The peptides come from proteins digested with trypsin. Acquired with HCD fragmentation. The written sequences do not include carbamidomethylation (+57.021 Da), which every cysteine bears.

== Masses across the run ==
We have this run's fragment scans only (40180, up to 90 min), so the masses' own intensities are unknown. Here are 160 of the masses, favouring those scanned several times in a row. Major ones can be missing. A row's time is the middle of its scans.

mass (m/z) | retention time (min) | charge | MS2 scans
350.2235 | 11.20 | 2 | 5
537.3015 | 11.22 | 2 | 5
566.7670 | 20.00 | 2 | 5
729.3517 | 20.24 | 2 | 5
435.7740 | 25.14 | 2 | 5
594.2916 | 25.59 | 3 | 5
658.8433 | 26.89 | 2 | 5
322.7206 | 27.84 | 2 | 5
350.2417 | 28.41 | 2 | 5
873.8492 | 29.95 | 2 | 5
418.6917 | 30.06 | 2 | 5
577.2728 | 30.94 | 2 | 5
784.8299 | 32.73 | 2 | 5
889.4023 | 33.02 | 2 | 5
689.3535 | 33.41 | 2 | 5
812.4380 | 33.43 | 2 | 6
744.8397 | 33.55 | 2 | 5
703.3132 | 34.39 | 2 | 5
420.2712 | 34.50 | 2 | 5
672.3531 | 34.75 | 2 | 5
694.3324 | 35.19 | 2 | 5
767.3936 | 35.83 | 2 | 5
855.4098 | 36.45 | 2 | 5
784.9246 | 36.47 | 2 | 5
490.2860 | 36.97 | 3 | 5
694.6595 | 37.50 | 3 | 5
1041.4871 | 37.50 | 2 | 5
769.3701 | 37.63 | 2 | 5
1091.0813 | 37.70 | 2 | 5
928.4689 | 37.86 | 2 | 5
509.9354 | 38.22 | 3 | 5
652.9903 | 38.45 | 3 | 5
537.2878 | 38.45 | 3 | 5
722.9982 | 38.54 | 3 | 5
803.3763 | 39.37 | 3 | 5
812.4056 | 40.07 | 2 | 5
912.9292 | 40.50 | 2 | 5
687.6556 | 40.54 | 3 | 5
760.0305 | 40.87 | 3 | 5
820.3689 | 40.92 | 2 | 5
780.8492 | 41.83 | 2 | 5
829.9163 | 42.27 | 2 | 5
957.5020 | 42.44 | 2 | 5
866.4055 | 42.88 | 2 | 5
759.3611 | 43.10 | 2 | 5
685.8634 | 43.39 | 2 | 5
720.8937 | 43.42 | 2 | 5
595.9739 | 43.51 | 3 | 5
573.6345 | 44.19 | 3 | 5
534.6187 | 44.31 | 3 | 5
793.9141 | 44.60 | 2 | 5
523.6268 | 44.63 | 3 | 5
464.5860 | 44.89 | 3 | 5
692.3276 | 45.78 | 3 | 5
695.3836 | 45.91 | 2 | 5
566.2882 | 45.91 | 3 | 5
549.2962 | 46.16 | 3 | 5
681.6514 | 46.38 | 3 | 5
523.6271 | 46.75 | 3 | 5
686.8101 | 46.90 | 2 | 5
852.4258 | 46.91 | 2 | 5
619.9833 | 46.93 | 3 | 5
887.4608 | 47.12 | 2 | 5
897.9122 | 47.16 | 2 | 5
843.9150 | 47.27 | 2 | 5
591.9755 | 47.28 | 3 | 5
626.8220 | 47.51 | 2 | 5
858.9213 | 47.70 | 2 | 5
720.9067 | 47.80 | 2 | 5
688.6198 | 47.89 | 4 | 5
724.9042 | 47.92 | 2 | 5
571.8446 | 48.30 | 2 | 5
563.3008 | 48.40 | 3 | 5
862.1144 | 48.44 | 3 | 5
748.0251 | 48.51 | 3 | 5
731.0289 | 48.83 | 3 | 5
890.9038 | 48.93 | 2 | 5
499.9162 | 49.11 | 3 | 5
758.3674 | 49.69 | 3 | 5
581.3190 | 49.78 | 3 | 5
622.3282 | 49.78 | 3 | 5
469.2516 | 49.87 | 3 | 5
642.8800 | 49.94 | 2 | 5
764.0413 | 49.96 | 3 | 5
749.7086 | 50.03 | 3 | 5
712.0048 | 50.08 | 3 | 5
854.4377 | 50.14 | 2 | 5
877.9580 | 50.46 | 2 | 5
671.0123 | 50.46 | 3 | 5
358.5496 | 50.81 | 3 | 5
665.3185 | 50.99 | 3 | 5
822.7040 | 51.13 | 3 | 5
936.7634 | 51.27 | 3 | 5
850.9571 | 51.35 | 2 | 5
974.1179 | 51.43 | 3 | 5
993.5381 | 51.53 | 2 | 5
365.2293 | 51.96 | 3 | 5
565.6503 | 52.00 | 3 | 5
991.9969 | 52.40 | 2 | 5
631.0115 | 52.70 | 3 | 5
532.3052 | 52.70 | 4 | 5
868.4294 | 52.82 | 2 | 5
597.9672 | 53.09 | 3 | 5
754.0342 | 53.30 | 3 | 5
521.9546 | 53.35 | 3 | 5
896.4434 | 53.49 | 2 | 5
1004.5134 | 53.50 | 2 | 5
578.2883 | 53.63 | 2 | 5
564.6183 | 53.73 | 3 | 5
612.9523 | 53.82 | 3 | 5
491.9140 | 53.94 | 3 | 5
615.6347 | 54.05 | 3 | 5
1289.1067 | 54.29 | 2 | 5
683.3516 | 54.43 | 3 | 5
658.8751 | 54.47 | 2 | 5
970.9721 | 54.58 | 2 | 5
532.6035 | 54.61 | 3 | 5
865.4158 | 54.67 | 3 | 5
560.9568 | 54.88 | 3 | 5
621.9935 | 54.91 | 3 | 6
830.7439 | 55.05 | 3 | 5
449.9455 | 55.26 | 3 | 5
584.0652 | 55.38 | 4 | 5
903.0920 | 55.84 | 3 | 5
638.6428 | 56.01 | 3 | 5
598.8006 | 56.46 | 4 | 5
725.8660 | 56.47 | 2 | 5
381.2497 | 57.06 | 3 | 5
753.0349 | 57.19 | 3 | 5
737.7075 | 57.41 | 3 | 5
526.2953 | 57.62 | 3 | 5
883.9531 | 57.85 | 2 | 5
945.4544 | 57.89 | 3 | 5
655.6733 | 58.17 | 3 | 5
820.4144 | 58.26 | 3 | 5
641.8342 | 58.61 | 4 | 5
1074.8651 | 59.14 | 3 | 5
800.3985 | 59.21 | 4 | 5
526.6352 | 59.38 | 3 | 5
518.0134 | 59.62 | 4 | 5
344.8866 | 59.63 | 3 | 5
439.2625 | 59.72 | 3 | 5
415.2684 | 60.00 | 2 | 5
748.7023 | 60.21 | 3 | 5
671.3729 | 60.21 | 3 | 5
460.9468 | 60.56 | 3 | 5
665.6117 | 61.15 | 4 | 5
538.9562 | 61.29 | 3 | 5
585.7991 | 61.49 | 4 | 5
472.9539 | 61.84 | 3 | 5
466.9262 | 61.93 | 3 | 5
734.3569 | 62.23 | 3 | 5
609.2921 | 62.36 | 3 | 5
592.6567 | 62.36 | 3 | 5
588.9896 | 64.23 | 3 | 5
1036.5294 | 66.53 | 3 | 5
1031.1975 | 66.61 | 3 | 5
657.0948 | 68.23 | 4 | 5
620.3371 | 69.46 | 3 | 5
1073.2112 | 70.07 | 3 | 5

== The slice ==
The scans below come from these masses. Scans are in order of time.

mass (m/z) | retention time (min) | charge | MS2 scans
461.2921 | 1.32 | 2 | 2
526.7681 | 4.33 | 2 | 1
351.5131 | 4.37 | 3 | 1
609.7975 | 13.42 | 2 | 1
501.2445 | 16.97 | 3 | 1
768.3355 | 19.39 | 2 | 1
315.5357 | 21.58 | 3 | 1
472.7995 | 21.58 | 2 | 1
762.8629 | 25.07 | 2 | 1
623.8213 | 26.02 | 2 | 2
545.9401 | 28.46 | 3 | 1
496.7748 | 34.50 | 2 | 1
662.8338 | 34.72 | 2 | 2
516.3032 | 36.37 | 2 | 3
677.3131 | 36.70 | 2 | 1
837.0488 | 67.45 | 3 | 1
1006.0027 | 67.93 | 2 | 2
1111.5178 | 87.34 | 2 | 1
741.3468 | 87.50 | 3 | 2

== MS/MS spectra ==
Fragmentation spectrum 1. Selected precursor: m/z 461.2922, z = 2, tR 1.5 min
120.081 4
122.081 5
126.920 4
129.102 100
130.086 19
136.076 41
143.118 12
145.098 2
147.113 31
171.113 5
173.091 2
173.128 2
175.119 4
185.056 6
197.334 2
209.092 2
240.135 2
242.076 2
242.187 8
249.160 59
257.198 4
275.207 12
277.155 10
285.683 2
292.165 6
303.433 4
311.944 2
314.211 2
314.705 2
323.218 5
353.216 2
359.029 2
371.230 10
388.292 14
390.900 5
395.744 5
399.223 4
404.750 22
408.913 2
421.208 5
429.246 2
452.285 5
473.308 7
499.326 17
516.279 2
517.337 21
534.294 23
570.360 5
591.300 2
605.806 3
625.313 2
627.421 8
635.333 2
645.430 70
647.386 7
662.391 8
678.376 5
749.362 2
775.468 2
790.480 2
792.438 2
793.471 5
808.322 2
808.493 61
Proposed peptide: IYKEIKK (0.95)
Peak assignments: 147.113 is y1 +K, 275.207 is y2 +K, 388.292 is y3 +I, 517.337 is y4 +E, 645.430 is y5 +K, 323.218 is y5(2+), 808.493 is y6 +Y, 404.750 is y6(2+), 277.155 is b2 +IY, 534.294 is b4 +KE, 775.468 is b6 +IK, 129.102 is y1-H2O, 130.086 is y1-NH3, 257.198 is y2-H2O, 499.326 is y4-H2O, 627.421 is y5-H2O, 314.211 is y5-H2O(2+), 314.705 is y5-NH3(2+), 790.480 is y6-H2O, 395.744 is y6-H2O(2+), 516.279 is b4-H2O, 249.160 is a2, 452.285 is precursor-H2O(2+), 242.187 is internal IK, 292.165 is internal YK, 353.216 is internal KEI-H2O, 371.230 is internal KEI, 421.208 is internal YKE, 136.076 is immonium Y

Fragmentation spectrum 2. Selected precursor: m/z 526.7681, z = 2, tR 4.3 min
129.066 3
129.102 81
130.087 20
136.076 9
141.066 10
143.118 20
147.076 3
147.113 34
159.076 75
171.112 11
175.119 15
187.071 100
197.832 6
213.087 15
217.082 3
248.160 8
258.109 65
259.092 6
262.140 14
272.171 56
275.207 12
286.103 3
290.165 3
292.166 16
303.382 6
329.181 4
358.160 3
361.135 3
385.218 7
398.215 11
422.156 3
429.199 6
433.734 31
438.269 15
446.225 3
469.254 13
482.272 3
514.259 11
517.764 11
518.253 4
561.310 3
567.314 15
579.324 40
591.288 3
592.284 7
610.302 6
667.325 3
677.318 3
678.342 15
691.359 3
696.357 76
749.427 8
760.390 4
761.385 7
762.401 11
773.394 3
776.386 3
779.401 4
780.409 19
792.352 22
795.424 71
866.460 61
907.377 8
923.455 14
Proposed peptide: DAAVEEYKK (0.99)
Peak assignments: 147.113 is y1 +K, 275.207 is y2 +K, 438.269 is y3 +Y, 567.314 is y4 +E, 696.357 is y5 +E, 795.424 is y6 +V, 398.215 is y6(2+), 866.460 is y7 +A, 433.734 is y7(2+), 469.254 is y8(2+) +A, 187.071 is b2 +DA, 258.109 is b3 +A, 129.102 is y1-H2O, 130.087 is y1-NH3, 678.342 is y5-H2O, 159.076 is a2, 517.764 is precursor-H2O(2+), 518.253 is precursor-NH3(2+), 143.118 is internal AV-CO, 171.112 is internal AV, 259.092 is internal EE, 292.166 is internal YK, 358.160 is internal VEE, 422.156 is internal EEY, 429.199 is internal AVEE, 136.076 is immonium Y

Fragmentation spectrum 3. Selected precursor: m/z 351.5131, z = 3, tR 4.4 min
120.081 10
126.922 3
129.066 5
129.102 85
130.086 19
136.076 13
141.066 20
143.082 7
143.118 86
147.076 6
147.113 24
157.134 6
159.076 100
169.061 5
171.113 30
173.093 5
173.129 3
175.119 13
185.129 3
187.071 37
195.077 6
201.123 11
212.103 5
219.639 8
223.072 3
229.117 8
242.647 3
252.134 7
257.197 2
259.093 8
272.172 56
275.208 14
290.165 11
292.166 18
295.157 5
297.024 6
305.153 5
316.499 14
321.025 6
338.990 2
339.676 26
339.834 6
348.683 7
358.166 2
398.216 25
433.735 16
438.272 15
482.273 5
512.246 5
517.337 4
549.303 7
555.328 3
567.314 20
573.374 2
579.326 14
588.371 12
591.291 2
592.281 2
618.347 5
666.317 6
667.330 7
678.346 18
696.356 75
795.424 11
The same neutral mass as scan 2, at another charge and at about the same time. Shared peaks include scan 2's y1, y2, y3, y4, y5, y6, y6(2+) and y7(2+).
Proposed peptide: DAAVEEYKK (0.99)
Peak assignments: 147.113 is y1 +K, 275.208 is y2 +K, 438.272 is y3 +Y, 219.639 is y3(2+), 567.314 is y4 +E, 696.356 is y5 +E, 348.683 is y5(2+), 795.424 is y6 +V, 398.216 is y6(2+), 433.735 is y7(2+) +A, 187.071 is b2 +DA, 129.102 is y1-H2O, 130.086 is y1-NH3, 257.197 is y2-H2O, 549.303 is y4-H2O, 678.346 is y5-H2O, 339.676 is y5-H2O(2+), 169.061 is b2-H2O, 159.076 is a2, 143.082 is internal AA, 143.118 is internal AV-CO, 171.113 is internal AV, 201.123 is internal VE-CO, 229.117 is internal VE, 259.093 is internal EE, 292.166 is internal YK, 136.076 is immonium Y

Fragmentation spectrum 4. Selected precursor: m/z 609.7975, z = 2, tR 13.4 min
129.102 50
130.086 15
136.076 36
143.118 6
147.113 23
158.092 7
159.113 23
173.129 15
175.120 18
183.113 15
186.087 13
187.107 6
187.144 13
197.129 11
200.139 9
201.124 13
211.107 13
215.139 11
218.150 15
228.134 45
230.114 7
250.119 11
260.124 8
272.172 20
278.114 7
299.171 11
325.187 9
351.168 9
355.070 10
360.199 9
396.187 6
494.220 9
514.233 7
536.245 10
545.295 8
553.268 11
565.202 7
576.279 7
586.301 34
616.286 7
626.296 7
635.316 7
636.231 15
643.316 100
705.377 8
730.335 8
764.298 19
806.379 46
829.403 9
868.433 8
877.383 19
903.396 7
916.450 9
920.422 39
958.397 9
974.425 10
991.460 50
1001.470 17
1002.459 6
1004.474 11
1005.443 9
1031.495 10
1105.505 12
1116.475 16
Proposed peptide: LNANYGPENAR (0.99)
Peak assignments: 175.120 is y1 +R, 360.199 is y3 +NA, 586.301 is y5 +PE, 643.316 is y6 +G, 806.379 is y7 +Y, 920.422 is y8 +N, 991.460 is y9 +A, 1105.505 is y10 +N, 228.134 is b2 +LN, 299.171 is b3 +A, 576.279 is b5 +NY, 158.092 is y1-NH3, 626.296 is y6-NH3, 903.396 is y8-NH3, 974.425 is y9-NH3, 211.107 is b2-NH3, 396.187 is b4-NH3, 200.139 is a2, 186.087 is internal NA, 250.119 is internal NY-CO, 278.114 is internal NY, 136.076 is immonium Y

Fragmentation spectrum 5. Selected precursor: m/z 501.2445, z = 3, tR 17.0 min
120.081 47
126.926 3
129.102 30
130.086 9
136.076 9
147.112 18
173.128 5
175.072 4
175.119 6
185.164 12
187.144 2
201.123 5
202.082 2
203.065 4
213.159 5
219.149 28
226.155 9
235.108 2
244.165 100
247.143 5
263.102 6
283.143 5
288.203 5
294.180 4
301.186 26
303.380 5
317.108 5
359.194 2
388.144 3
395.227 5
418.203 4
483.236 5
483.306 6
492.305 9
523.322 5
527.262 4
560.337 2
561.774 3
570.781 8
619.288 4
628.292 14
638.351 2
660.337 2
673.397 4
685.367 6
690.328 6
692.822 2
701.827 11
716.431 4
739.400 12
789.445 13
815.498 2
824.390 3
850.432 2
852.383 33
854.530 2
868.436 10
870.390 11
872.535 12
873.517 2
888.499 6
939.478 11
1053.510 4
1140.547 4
Proposed peptide: VFDSNAETDKTFK (0.99)
Peak assignments: 147.112 is y1 +K, 294.180 is y2 +F, 395.227 is y3 +T, 523.322 is y4 +K, 638.351 is y5 +D, 739.400 is y6 +T, 868.436 is y7 +E, 939.478 is y8 +A, 1053.510 is y9 +N, 527.262 is y9(2+), 1140.547 is y10 +S, 570.781 is y10(2+), 628.292 is y11(2+) +D, 701.827 is y12(2+) +F, 247.143 is b2 +VF, 129.102 is y1-H2O, 130.086 is y1-NH3, 850.432 is y7-H2O, 561.774 is y10-H2O(2+), 619.288 is y11-H2O(2+), 692.822 is y12-H2O(2+), 219.149 is a2, 317.108 is internal DSN, 388.144 is internal DSNA, 120.081 is immonium F

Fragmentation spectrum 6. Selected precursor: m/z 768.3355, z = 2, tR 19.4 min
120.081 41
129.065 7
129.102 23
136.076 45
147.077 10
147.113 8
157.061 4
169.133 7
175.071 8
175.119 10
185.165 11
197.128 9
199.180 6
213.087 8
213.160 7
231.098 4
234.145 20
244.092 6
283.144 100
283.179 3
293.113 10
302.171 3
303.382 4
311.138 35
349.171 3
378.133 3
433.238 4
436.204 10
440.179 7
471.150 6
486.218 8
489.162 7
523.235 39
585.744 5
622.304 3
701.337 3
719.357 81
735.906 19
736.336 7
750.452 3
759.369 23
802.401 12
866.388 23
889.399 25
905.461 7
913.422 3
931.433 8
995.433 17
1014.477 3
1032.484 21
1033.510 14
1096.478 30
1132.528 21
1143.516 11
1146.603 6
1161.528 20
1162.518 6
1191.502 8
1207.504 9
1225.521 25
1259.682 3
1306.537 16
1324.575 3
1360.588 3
Proposed peptide: FYETEM[Oxidation]PVSSDSK (0.99)
Peak assignments: 147.113 is y1 +K, 234.145 is y2 +S, 349.171 is y3 +D, 436.204 is y4 +S, 523.235 is y5 +S, 622.304 is y6 +V, 719.357 is y7 +P, 866.388 is y8 +M[Oxidation], 995.433 is y9 +E, 1096.478 is y10 +T, 1225.521 is y11 +E, 311.138 is b2 +FY, 440.179 is b3 +E, 129.102 is y1-H2O, 701.337 is y7-H2O, 931.433 is y9-CH4SO, 1032.484 is y10-CH4SO, 1161.528 is y11-CH4SO, 1207.504 is y11-H2O, 283.144 is a2, 736.336 is precursor-CH4SO(2+), 147.077 is internal SS-CO, 157.061 is internal SS-H2O, 169.133 is internal PV-CO, 175.071 is internal SS, 197.128 is internal PV, 213.087 is internal ET-H2O, 231.098 is internal ET, 293.113 is internal YE, 378.133 is internal TEM[Oxidation], 486.218 is internal PVSSD, 120.081 is immonium F, 136.076 is immonium Y

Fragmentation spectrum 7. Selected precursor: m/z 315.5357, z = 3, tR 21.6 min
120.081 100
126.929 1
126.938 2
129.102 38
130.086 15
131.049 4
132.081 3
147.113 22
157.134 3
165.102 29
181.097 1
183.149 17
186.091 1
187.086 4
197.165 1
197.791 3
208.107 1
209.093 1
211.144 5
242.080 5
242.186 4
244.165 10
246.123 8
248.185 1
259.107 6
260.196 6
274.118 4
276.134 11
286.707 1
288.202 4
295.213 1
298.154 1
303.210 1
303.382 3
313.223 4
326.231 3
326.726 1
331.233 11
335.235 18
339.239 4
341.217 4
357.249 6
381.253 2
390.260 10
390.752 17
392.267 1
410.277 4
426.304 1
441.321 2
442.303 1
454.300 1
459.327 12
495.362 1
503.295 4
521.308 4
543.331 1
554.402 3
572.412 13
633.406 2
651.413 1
Proposed peptide: FQPLKALK (0.99)
Peak assignments: 147.113 is y1 +K, 260.196 is y2 +L, 331.233 is y3 +A, 459.327 is y4 +K, 572.412 is y5 +L, 286.707 is y5(2+), 335.235 is y6(2+) +P, 276.134 is b2 +FQ, 129.102 is y1-H2O, 130.086 is y1-NH3, 242.186 is y2-H2O, 313.223 is y3-H2O, 442.303 is y4-NH3, 326.726 is y6-NH3(2+), 390.752 is y7-NH3(2+), 259.107 is b2-NH3, 183.149 is internal PL-CO, 211.144 is internal PL, 339.239 is internal PLK, 410.277 is internal PLKA, 426.304 is internal LKAL, 120.081 is immonium F

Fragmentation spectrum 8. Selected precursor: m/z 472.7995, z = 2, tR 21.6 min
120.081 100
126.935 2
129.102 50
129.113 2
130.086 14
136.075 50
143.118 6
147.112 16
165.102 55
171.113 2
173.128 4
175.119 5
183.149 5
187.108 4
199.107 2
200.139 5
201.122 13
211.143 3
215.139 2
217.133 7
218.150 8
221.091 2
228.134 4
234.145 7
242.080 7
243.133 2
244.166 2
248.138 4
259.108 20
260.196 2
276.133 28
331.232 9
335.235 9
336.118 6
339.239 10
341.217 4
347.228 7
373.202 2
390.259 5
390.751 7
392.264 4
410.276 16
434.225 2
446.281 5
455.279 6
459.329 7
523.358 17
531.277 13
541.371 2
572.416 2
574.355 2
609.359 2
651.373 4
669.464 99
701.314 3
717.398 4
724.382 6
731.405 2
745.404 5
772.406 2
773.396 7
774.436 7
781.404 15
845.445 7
The same neutral mass as scan 7, at another charge and at about the same time. The peaks in common include that scan's b2, y1, y2, y3, y4, y5 and y6(2+).
Proposed peptide: FQPLKALK (0.95)
Peak assignments: 147.112 is y1 +K, 260.196 is y2 +L, 331.232 is y3 +A, 459.329 is y4 +K, 572.416 is y5 +L, 669.464 is y6 +P, 335.235 is y6(2+), 276.133 is b2 +FQ, 129.102 is y1-H2O, 130.086 is y1-NH3, 390.751 is y7-NH3(2+), 259.108 is b2-NH3, 248.138 is a2, 183.149 is internal PL-CO, 200.139 is internal KA, 211.143 is internal PL, 339.239 is internal PLK, 410.276 is internal PLKA, 523.358 is internal PLKAL, 120.081 is immonium F

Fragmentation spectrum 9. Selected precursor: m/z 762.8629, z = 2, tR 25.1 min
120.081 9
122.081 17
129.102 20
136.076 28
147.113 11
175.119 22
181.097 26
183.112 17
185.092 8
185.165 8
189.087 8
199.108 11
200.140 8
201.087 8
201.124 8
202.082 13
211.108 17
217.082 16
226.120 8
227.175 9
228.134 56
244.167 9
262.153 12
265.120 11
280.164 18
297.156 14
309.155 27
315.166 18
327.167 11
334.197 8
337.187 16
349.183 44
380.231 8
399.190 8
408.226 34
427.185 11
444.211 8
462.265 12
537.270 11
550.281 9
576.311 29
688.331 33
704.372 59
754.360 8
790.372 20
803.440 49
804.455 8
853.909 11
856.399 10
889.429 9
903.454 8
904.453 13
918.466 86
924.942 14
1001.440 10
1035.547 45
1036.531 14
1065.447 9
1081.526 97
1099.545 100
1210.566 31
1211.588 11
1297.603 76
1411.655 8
Proposed peptide: LNSEYDVQNISSR (0.90)
Peak assignments: 175.119 is y1 +R, 262.153 is y2 +S, 349.183 is y3 +S, 462.265 is y4 +I, 576.311 is y5 +N, 704.372 is y6 +Q, 803.440 is y7 +V, 918.466 is y8 +D, 1081.526 is y9 +Y, 1210.566 is y10 +E, 1297.603 is y11 +S, 1411.655 is y12 +N, 228.134 is b2 +LN, 315.166 is b3 +S, 444.211 is b4 +E, 211.108 is b2-NH3, 297.156 is b3-H2O, 427.185 is b4-NH3, 200.140 is a2, 754.360 is precursor-NH3(2+), 183.112 is internal IS-H2O, 189.087 is internal SE-CO, 201.124 is internal IS, 202.082 is internal NS, 217.082 is internal SE, 136.076 is immonium Y

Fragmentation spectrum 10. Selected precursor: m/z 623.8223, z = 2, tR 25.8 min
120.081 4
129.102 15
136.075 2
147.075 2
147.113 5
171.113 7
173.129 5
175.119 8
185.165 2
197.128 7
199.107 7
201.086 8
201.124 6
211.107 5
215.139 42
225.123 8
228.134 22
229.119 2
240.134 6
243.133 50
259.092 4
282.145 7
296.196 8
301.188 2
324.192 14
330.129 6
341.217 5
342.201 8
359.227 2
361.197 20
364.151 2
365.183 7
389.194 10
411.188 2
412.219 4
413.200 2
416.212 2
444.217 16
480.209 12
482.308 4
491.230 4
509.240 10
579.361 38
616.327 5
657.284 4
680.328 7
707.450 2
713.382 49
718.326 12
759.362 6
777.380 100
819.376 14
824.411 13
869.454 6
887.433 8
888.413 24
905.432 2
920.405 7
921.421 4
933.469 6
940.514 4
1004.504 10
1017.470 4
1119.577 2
Proposed peptide: ELVQPSIDM[Oxidation]AK (0.99)
Peak assignments: 147.113 is y1 +K, 365.183 is y3 +M[Oxidation]A, 480.209 is y4 +D, 680.328 is y6 +SI, 777.380 is y7 +P, 389.194 is y7(2+), 905.432 is y8 +Q, 1004.504 is y9 +V, 243.133 is b2 +EL, 342.201 is b3 +V, 129.102 is y1-H2O, 201.124 is y2-NH3, 301.188 is y3-CH4SO, 416.212 is y4-CH4SO, 616.327 is y6-CH4SO, 713.382 is y7-CH4SO, 759.362 is y7-H2O, 887.433 is y8-H2O, 888.413 is y8-NH3, 444.217 is y8-H2O(2+), 225.123 is b2-H2O, 324.192 is b3-H2O, 215.139 is a2, 228.134 is internal VQ, 229.119 is internal ID, 341.217 is internal LVQ, 412.219 is internal VQPS, 413.200 is internal PSID

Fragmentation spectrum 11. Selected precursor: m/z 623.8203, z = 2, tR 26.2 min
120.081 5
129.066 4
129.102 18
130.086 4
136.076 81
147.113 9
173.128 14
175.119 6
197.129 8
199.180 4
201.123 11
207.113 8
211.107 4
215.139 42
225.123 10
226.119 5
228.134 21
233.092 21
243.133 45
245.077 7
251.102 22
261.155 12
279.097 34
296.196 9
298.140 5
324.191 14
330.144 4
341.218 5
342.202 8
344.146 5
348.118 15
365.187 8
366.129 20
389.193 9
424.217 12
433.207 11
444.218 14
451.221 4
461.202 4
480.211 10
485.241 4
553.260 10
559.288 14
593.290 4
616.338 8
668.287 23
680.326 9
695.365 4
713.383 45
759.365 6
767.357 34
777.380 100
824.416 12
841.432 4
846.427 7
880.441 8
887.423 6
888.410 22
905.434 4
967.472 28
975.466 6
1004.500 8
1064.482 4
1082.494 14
Same precursor as scan 10 and at about the same time. The peaks in common include that scan's y1, y3, y4, y6, y7, y7(2+), y8 and y9.
Proposed peptide: ELVQPSIDM[Oxidation]AK (0.99)
Peak assignments: 147.113 is y1 +K, 365.187 is y3 +M[Oxidation]A, 480.211 is y4 +D, 593.290 is y5 +I, 680.326 is y6 +S, 777.380 is y7 +P, 389.193 is y7(2+), 905.434 is y8 +Q, 1004.500 is y9 +V, 243.133 is b2 +EL, 342.202 is b3 +V, 129.102 is y1-H2O, 130.086 is y1-NH3, 201.123 is y2-NH3, 713.383 is y7-CH4SO, 759.365 is y7-H2O, 887.423 is y8-H2O, 888.410 is y8-NH3, 444.218 is y8-H2O(2+), 225.123 is b2-H2O, 324.191 is b3-H2O, 215.139 is a2, 341.218 is internal LVQ

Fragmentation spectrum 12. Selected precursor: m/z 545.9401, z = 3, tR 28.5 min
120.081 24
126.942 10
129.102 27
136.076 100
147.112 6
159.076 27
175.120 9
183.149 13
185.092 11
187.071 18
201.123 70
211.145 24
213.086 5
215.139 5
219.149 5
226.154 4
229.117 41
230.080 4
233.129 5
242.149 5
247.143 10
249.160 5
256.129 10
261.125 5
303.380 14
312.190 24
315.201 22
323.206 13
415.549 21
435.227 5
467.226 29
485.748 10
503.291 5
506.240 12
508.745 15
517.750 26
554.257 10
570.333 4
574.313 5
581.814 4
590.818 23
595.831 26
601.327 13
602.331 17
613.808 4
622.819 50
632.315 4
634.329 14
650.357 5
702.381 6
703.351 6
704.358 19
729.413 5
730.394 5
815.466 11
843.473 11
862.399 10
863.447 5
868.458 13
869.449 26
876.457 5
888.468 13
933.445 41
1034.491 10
Proposed peptide: DLYPLTPSDKPSM[Oxidation]R (0.90)
Peak assignments: 175.120 is y1 +R, 506.240 is y4 +PSM[Oxidation], 634.329 is y5 +K, 933.445 is y8 +PSD, 467.226 is y8(2+), 1034.491 is y9 +T, 517.750 is y9(2+), 622.819 is y11(2+) +PL, 415.549 is y11(3+), 704.358 is y12(2+) +Y, 229.117 is b2 +DL, 570.333 is y5-CH4SO, 435.227 is y8-CH4SO(2+), 485.748 is y9-CH4SO(2+), 508.745 is y9-H2O(2+), 590.818 is y11-CH4SO(2+), 613.808 is y11-H2O(2+), 869.449 is b8-H2O, 201.123 is a2, 183.149 is internal PL-CO, 185.092 is internal PS, 211.145 is internal PL, 215.139 is internal LT, 226.154 is internal KP, 233.129 is internal YP-CO, 261.125 is internal YP, 312.190 is internal PLT, 136.076 is immonium Y

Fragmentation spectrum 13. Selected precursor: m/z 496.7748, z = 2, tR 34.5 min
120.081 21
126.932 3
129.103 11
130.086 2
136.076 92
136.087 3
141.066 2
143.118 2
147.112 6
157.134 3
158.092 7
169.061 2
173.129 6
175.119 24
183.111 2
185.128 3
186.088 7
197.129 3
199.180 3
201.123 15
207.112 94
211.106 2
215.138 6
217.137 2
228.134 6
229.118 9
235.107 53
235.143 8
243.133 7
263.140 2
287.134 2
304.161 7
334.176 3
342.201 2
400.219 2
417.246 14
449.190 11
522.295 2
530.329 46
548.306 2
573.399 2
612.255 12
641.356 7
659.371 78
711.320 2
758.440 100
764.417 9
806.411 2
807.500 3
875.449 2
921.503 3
Proposed peptide: AYVELLER (0.99)
Peak assignments: 175.119 is y1 +R, 304.161 is y2 +E, 417.246 is y3 +L, 530.329 is y4 +L, 659.371 is y5 +E, 758.440 is y6 +V, 921.503 is y7 +Y, 235.107 is b2 +AY, 334.176 is b3 +V, 158.092 is y1-NH3, 287.134 is y2-NH3, 400.219 is y3-NH3, 641.356 is y5-H2O, 207.112 is a2, 201.123 is internal VE-CO, 211.106 is internal VE-H2O, 215.138 is internal EL-CO, 229.118 is internal VE, 235.143 is internal YV-CO, 243.133 is internal EL, 263.140 is internal YV, 342.201 is internal VEL, 136.076 is immonium Y

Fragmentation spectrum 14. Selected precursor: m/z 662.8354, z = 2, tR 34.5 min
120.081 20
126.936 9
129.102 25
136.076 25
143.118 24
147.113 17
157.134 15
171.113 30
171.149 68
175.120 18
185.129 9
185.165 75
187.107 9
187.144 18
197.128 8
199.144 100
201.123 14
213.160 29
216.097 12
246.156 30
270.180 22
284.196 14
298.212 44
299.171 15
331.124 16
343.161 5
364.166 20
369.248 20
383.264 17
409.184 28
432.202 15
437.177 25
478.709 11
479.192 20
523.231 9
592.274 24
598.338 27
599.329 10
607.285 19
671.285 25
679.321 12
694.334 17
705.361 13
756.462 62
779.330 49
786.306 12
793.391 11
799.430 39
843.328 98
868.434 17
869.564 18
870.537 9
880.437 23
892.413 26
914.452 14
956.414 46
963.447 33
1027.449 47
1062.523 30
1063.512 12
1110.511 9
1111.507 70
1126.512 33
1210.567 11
Proposed peptide: VVVALGDYM[Oxidation]DAR (0.99)
Peak assignments: 175.120 is y1 +R, 246.156 is y2 +A, 671.285 is y5 +YM[Oxidation]D, 786.306 is y6 +D, 843.328 is y7 +G, 956.414 is y8 +L, 478.709 is y8(2+), 1027.449 is y9 +A, 1126.512 is y10 +V, 199.144 is b2 +VV, 298.212 is b3 +V, 369.248 is b4 +A, 607.285 is y5-CH4SO, 779.330 is y7-CH4SO, 892.413 is y8-CH4SO, 963.447 is y9-CH4SO, 1062.523 is y10-CH4SO, 799.430 is b8-H2O, 171.149 is a2, 270.180 is internal VVA, 284.196 is internal VAL, 383.264 is internal VVAL, 136.076 is immonium Y

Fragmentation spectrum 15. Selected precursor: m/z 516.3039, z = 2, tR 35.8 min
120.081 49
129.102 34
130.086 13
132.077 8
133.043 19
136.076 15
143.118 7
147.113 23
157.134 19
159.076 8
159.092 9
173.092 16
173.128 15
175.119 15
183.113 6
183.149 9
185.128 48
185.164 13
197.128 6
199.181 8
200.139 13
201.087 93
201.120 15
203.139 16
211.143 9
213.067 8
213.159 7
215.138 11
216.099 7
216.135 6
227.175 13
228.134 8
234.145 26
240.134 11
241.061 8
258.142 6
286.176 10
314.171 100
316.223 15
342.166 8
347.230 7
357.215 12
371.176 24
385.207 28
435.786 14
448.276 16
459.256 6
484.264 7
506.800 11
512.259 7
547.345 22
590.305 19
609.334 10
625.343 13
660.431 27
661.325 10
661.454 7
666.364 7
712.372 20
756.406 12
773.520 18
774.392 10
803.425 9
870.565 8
Proposed peptide: CPLLVTISK with an M+1 precursor (0.99)
Peak assignments: 147.113 is y1 +K, 234.145 is y2 +S, 347.230 is y3 +I, 448.276 is y4 +T, 547.345 is y5 +V, 660.431 is y6 +L, 773.520 is y7 +L, 870.565 is y8 +P, 435.786 is y8(2+), 371.176 is b3 +CPL, 484.264 is b4 +L, 129.102 is y1-H2O, 130.086 is y1-NH3, 216.135 is y2-H2O, 666.364 is b6-H2O, 133.043 is a1, 506.800 is precursor-H2O(2+)

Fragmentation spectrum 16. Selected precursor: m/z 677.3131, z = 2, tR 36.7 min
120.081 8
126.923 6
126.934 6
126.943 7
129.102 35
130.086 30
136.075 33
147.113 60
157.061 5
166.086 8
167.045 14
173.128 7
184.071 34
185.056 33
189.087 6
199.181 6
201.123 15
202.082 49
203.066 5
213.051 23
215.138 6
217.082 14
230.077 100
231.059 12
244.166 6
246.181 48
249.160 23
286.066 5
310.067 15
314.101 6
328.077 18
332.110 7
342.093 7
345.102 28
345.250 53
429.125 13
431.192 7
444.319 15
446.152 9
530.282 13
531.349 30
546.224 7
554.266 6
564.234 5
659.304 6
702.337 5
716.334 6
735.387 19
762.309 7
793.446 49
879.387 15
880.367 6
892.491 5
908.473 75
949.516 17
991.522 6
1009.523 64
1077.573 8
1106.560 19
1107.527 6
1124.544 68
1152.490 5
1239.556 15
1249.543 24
Proposed peptide: NDDTDDFSVVVK (0.99)
Peak assignments: 147.113 is y1 +K, 246.181 is y2 +V, 345.250 is y3 +V, 444.319 is y4 +V, 531.349 is y5 +S, 793.446 is y7 +DF, 908.473 is y8 +D, 1009.523 is y9 +T, 1124.544 is y10 +D, 230.077 is b2 +ND, 345.102 is b3 +D, 446.152 is b4 +T, 129.102 is y1-H2O, 130.086 is y1-NH3, 1107.527 is y10-NH3, 554.266 is y10-NH3(2+), 213.051 is b2-NH3, 328.077 is b3-NH3, 429.125 is b4-NH3, 202.082 is a2, 189.087 is internal DT-CO, 203.066 is internal DD-CO, 217.082 is internal DT, 231.059 is internal DD, 314.101 is internal DDT-H2O, 332.110 is internal DDT, 120.081 is immonium F

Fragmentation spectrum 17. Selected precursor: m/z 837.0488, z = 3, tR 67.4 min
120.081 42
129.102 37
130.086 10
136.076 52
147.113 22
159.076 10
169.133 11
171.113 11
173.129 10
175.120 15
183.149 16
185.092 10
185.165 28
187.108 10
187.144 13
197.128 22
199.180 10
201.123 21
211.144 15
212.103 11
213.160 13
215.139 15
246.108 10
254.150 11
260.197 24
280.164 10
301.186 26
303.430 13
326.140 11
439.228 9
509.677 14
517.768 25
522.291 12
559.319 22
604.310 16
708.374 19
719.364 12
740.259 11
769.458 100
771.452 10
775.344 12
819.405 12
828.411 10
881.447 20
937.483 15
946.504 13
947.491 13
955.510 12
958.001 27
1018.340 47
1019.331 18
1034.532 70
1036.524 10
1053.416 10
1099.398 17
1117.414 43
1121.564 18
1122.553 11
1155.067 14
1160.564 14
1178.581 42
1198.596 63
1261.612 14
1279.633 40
Proposed peptide: TSGAM[Oxidation]EM[Oxidation]YDVITGSPTQWFDLK (0.99)
Peak assignments: 147.113 is y1 +K, 260.197 is y2 +L, 522.291 is y4 +FD, 708.374 is y5 +W, 937.483 is y7 +TQ, 1034.532 is y8 +P, 517.768 is y8(2+), 1121.564 is y9 +S, 1178.581 is y10 +G, 1279.633 is y11 +T, 246.108 is b3 +TSG, 740.259 is b7, 1018.340 is b9 +YD, 1117.414 is b10 +V, 129.102 is y1-H2O, 130.086 is y1-NH3, 819.405 is y6-NH3, 1160.564 is y10-H2O, 1261.612 is y11-H2O, 1053.416 is b10-CH4SO, 1099.398 is b10-H2O, 159.076 is internal TG, 185.092 is internal SP, 185.165 is internal VI-CO, 187.144 is internal IT-CO, 197.128 is internal IT-H2O, 213.160 is internal VI, 215.139 is internal IT, 775.344 is internal PTQWFD, 120.081 is immonium F, 136.076 is immonium Y

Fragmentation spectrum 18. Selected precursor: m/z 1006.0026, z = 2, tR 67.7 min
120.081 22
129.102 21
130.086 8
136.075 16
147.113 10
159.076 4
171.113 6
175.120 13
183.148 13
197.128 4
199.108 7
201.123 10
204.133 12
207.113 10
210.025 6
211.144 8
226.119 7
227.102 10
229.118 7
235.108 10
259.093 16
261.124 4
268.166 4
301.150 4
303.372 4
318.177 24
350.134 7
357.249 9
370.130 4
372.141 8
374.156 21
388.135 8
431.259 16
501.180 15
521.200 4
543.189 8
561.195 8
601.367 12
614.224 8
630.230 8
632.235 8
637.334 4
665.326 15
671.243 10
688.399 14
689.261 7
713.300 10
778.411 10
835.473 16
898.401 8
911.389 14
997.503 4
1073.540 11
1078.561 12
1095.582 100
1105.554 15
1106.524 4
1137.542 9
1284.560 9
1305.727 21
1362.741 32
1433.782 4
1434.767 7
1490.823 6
Proposed peptide: SFDNGGAGPIPYFSGIINGK (0.99)
Peak assignments: 147.113 is y1 +K, 204.133 is y2 +G, 318.177 is y3 +N, 431.259 is y4 +I, 601.367 is y6 +GI, 688.399 is y7 +S, 835.473 is y8 +F, 1095.582 is y10 +PY, 1305.727 is y12 +PI, 1362.741 is y13 +G, 1433.782 is y14 +A, 235.108 is b2 +SF, 350.134 is b3 +D, 521.200 is b5 +NG, 129.102 is y1-H2O, 130.086 is y1-NH3, 301.150 is y3-NH3, 1078.561 is y10-NH3, 561.195 is b6-NH3, 632.235 is b7-NH3, 689.261 is b8-NH3, 898.401 is b10-H2O, 207.113 is a2, 171.113 is internal GI, 183.148 is internal PI-CO, 211.144 is internal PI, 226.119 is internal AGP, 261.124 is internal PY, 268.166 is internal GPI, 665.326 is internal PYFSGI, 120.081 is immonium F, 136.075 is immonium Y

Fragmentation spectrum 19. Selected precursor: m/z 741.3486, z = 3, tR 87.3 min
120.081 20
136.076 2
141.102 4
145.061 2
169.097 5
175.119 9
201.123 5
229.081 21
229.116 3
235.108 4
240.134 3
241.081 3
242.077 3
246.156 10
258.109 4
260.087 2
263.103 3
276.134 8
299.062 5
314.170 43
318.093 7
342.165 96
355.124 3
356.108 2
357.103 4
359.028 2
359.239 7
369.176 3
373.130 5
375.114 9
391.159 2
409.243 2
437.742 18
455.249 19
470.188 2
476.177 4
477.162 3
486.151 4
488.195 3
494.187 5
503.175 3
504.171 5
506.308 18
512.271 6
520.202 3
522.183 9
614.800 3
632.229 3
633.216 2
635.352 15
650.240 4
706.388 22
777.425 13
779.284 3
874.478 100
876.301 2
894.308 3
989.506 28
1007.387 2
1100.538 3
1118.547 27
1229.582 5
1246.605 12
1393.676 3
Proposed peptide: [Acetyl]-ADLLGSDDFQEDPAAEFLAR (0.99)
Peak assignments: 175.119 is y1 +R, 246.156 is y2 +A, 359.239 is y3 +L, 506.308 is y4 +F, 635.352 is y5 +E, 706.388 is y6 +A, 777.425 is y7 +A, 874.478 is y8 +P, 437.742 is y8(2+), 989.506 is y9 +D, 1118.547 is y10 +E, 1246.605 is y11 +Q, 1393.676 is y12 +F, 229.081 is b2 +[Acetyl]-AD, 342.165 is b3 +L, 455.249 is b4 +L, 512.271 is b5 +G, 1100.538 is y10-H2O, 1229.582 is y11-NH3, 614.800 is y11-H2O(2+), 314.170 is a3, 141.102 is internal PA-CO, 145.061 is internal GS, 169.097 is internal PA, 201.123 is internal DL-CO, 229.116 is internal DL, 235.108 is internal DF-CO, 240.134 is internal PAA, 242.077 is internal GSD-H2O, 258.109 is internal QE, 260.087 is internal GSD, 263.103 is internal DF, 276.134 is internal FQ, 318.093 is internal SDD, 369.176 is internal PAAE, 375.114 is internal GSDD, 391.159 is internal DFQ, 470.188 is internal QEDP, 520.202 is internal DFQE, 120.081 is immonium F

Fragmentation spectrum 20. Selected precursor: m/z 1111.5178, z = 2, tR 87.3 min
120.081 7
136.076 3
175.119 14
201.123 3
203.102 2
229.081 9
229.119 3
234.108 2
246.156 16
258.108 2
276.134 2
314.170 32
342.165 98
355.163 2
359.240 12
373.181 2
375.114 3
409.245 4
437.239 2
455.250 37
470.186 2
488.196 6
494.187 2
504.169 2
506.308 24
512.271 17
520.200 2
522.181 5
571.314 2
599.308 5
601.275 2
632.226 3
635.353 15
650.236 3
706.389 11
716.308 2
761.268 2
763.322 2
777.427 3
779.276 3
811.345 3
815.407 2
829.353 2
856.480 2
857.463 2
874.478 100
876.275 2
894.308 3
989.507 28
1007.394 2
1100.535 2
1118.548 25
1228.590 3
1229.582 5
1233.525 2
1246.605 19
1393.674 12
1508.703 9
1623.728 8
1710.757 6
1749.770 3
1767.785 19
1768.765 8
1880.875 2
The same neutral mass as scan 19, in a different charge state and at about the same time. Shared peaks include scan 19's y5, y6, y7, y8, y9, y10, y11 and y12.
Proposed peptide: [Acetyl]-ADLLGSDDFQEDPAAEFLAR (0.99)
Peak assignments: 175.119 is y1 +R, 246.156 is y2 +A, 359.240 is y3 +L, 506.308 is y4 +F, 635.353 is y5 +E, 706.389 is y6 +A, 777.427 is y7 +A, 874.478 is y8 +P, 989.507 is y9 +D, 1118.548 is y10 +E, 1246.605 is y11 +Q, 1393.674 is y12 +F, 1508.703 is y13 +D, 1623.728 is y14 +D, 1710.757 is y15 +S, 1767.785 is y16 +G, 1880.875 is y17 +L, 229.081 is b2 +[Acetyl]-AD, 342.165 is b3 +L, 455.250 is b4 +L, 512.271 is b5 +G, 599.308 is b6 +S, 829.353 is b8 +DD, 1233.525 is b11 +FQE, 1100.535 is y10-H2O, 1228.590 is y11-H2O, 1229.582 is y11-NH3, 1749.770 is y16-H2O, 437.239 is b4-H2O, 811.345 is b8-H2O, 314.170 is a3, 201.123 is internal DL-CO, 229.119 is internal DL, 258.108 is internal QE, 276.134 is internal FQ, 355.163 is internal DPAA, 375.114 is internal GSDD, 470.186 is internal QEDP, 520.200 is internal DFQE, 120.081 is immonium F

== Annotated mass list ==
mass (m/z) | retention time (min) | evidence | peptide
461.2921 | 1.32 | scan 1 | IYKEIKK
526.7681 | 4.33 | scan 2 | DAAVEEYKK
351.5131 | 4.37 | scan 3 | DAAVEEYKK
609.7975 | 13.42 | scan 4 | LNANYGPENAR
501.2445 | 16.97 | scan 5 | VFDSNAETDKTFK
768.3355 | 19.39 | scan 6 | FYETEM[Oxidation]PVSSDSK
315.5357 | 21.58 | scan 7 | FQPLKALK
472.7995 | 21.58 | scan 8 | FQPLKALK
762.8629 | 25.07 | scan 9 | LNSEYDVQNISSR
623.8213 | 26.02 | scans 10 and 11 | ELVQPSIDM[Oxidation]AK
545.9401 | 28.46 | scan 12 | DLYPLTPSDKPSM[Oxidation]R
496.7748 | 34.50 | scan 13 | AYVELLER
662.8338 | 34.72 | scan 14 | VVVALGDYM[Oxidation]DAR
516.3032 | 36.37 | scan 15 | CPLLVTISK with an M+1 precursor
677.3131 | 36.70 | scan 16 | NDDTDDFSVVVK
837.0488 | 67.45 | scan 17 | TSGAM[Oxidation]EM[Oxidation]YDVITGSPTQWFDLK
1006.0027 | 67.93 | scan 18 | SFDNGGAGPIPYFSGIINGK
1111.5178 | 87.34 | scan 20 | [Acetyl]-ADLLGSDDFQEDPAAEFLAR
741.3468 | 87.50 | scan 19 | [Acetyl]-ADLLGSDDFQEDPAAEFLAR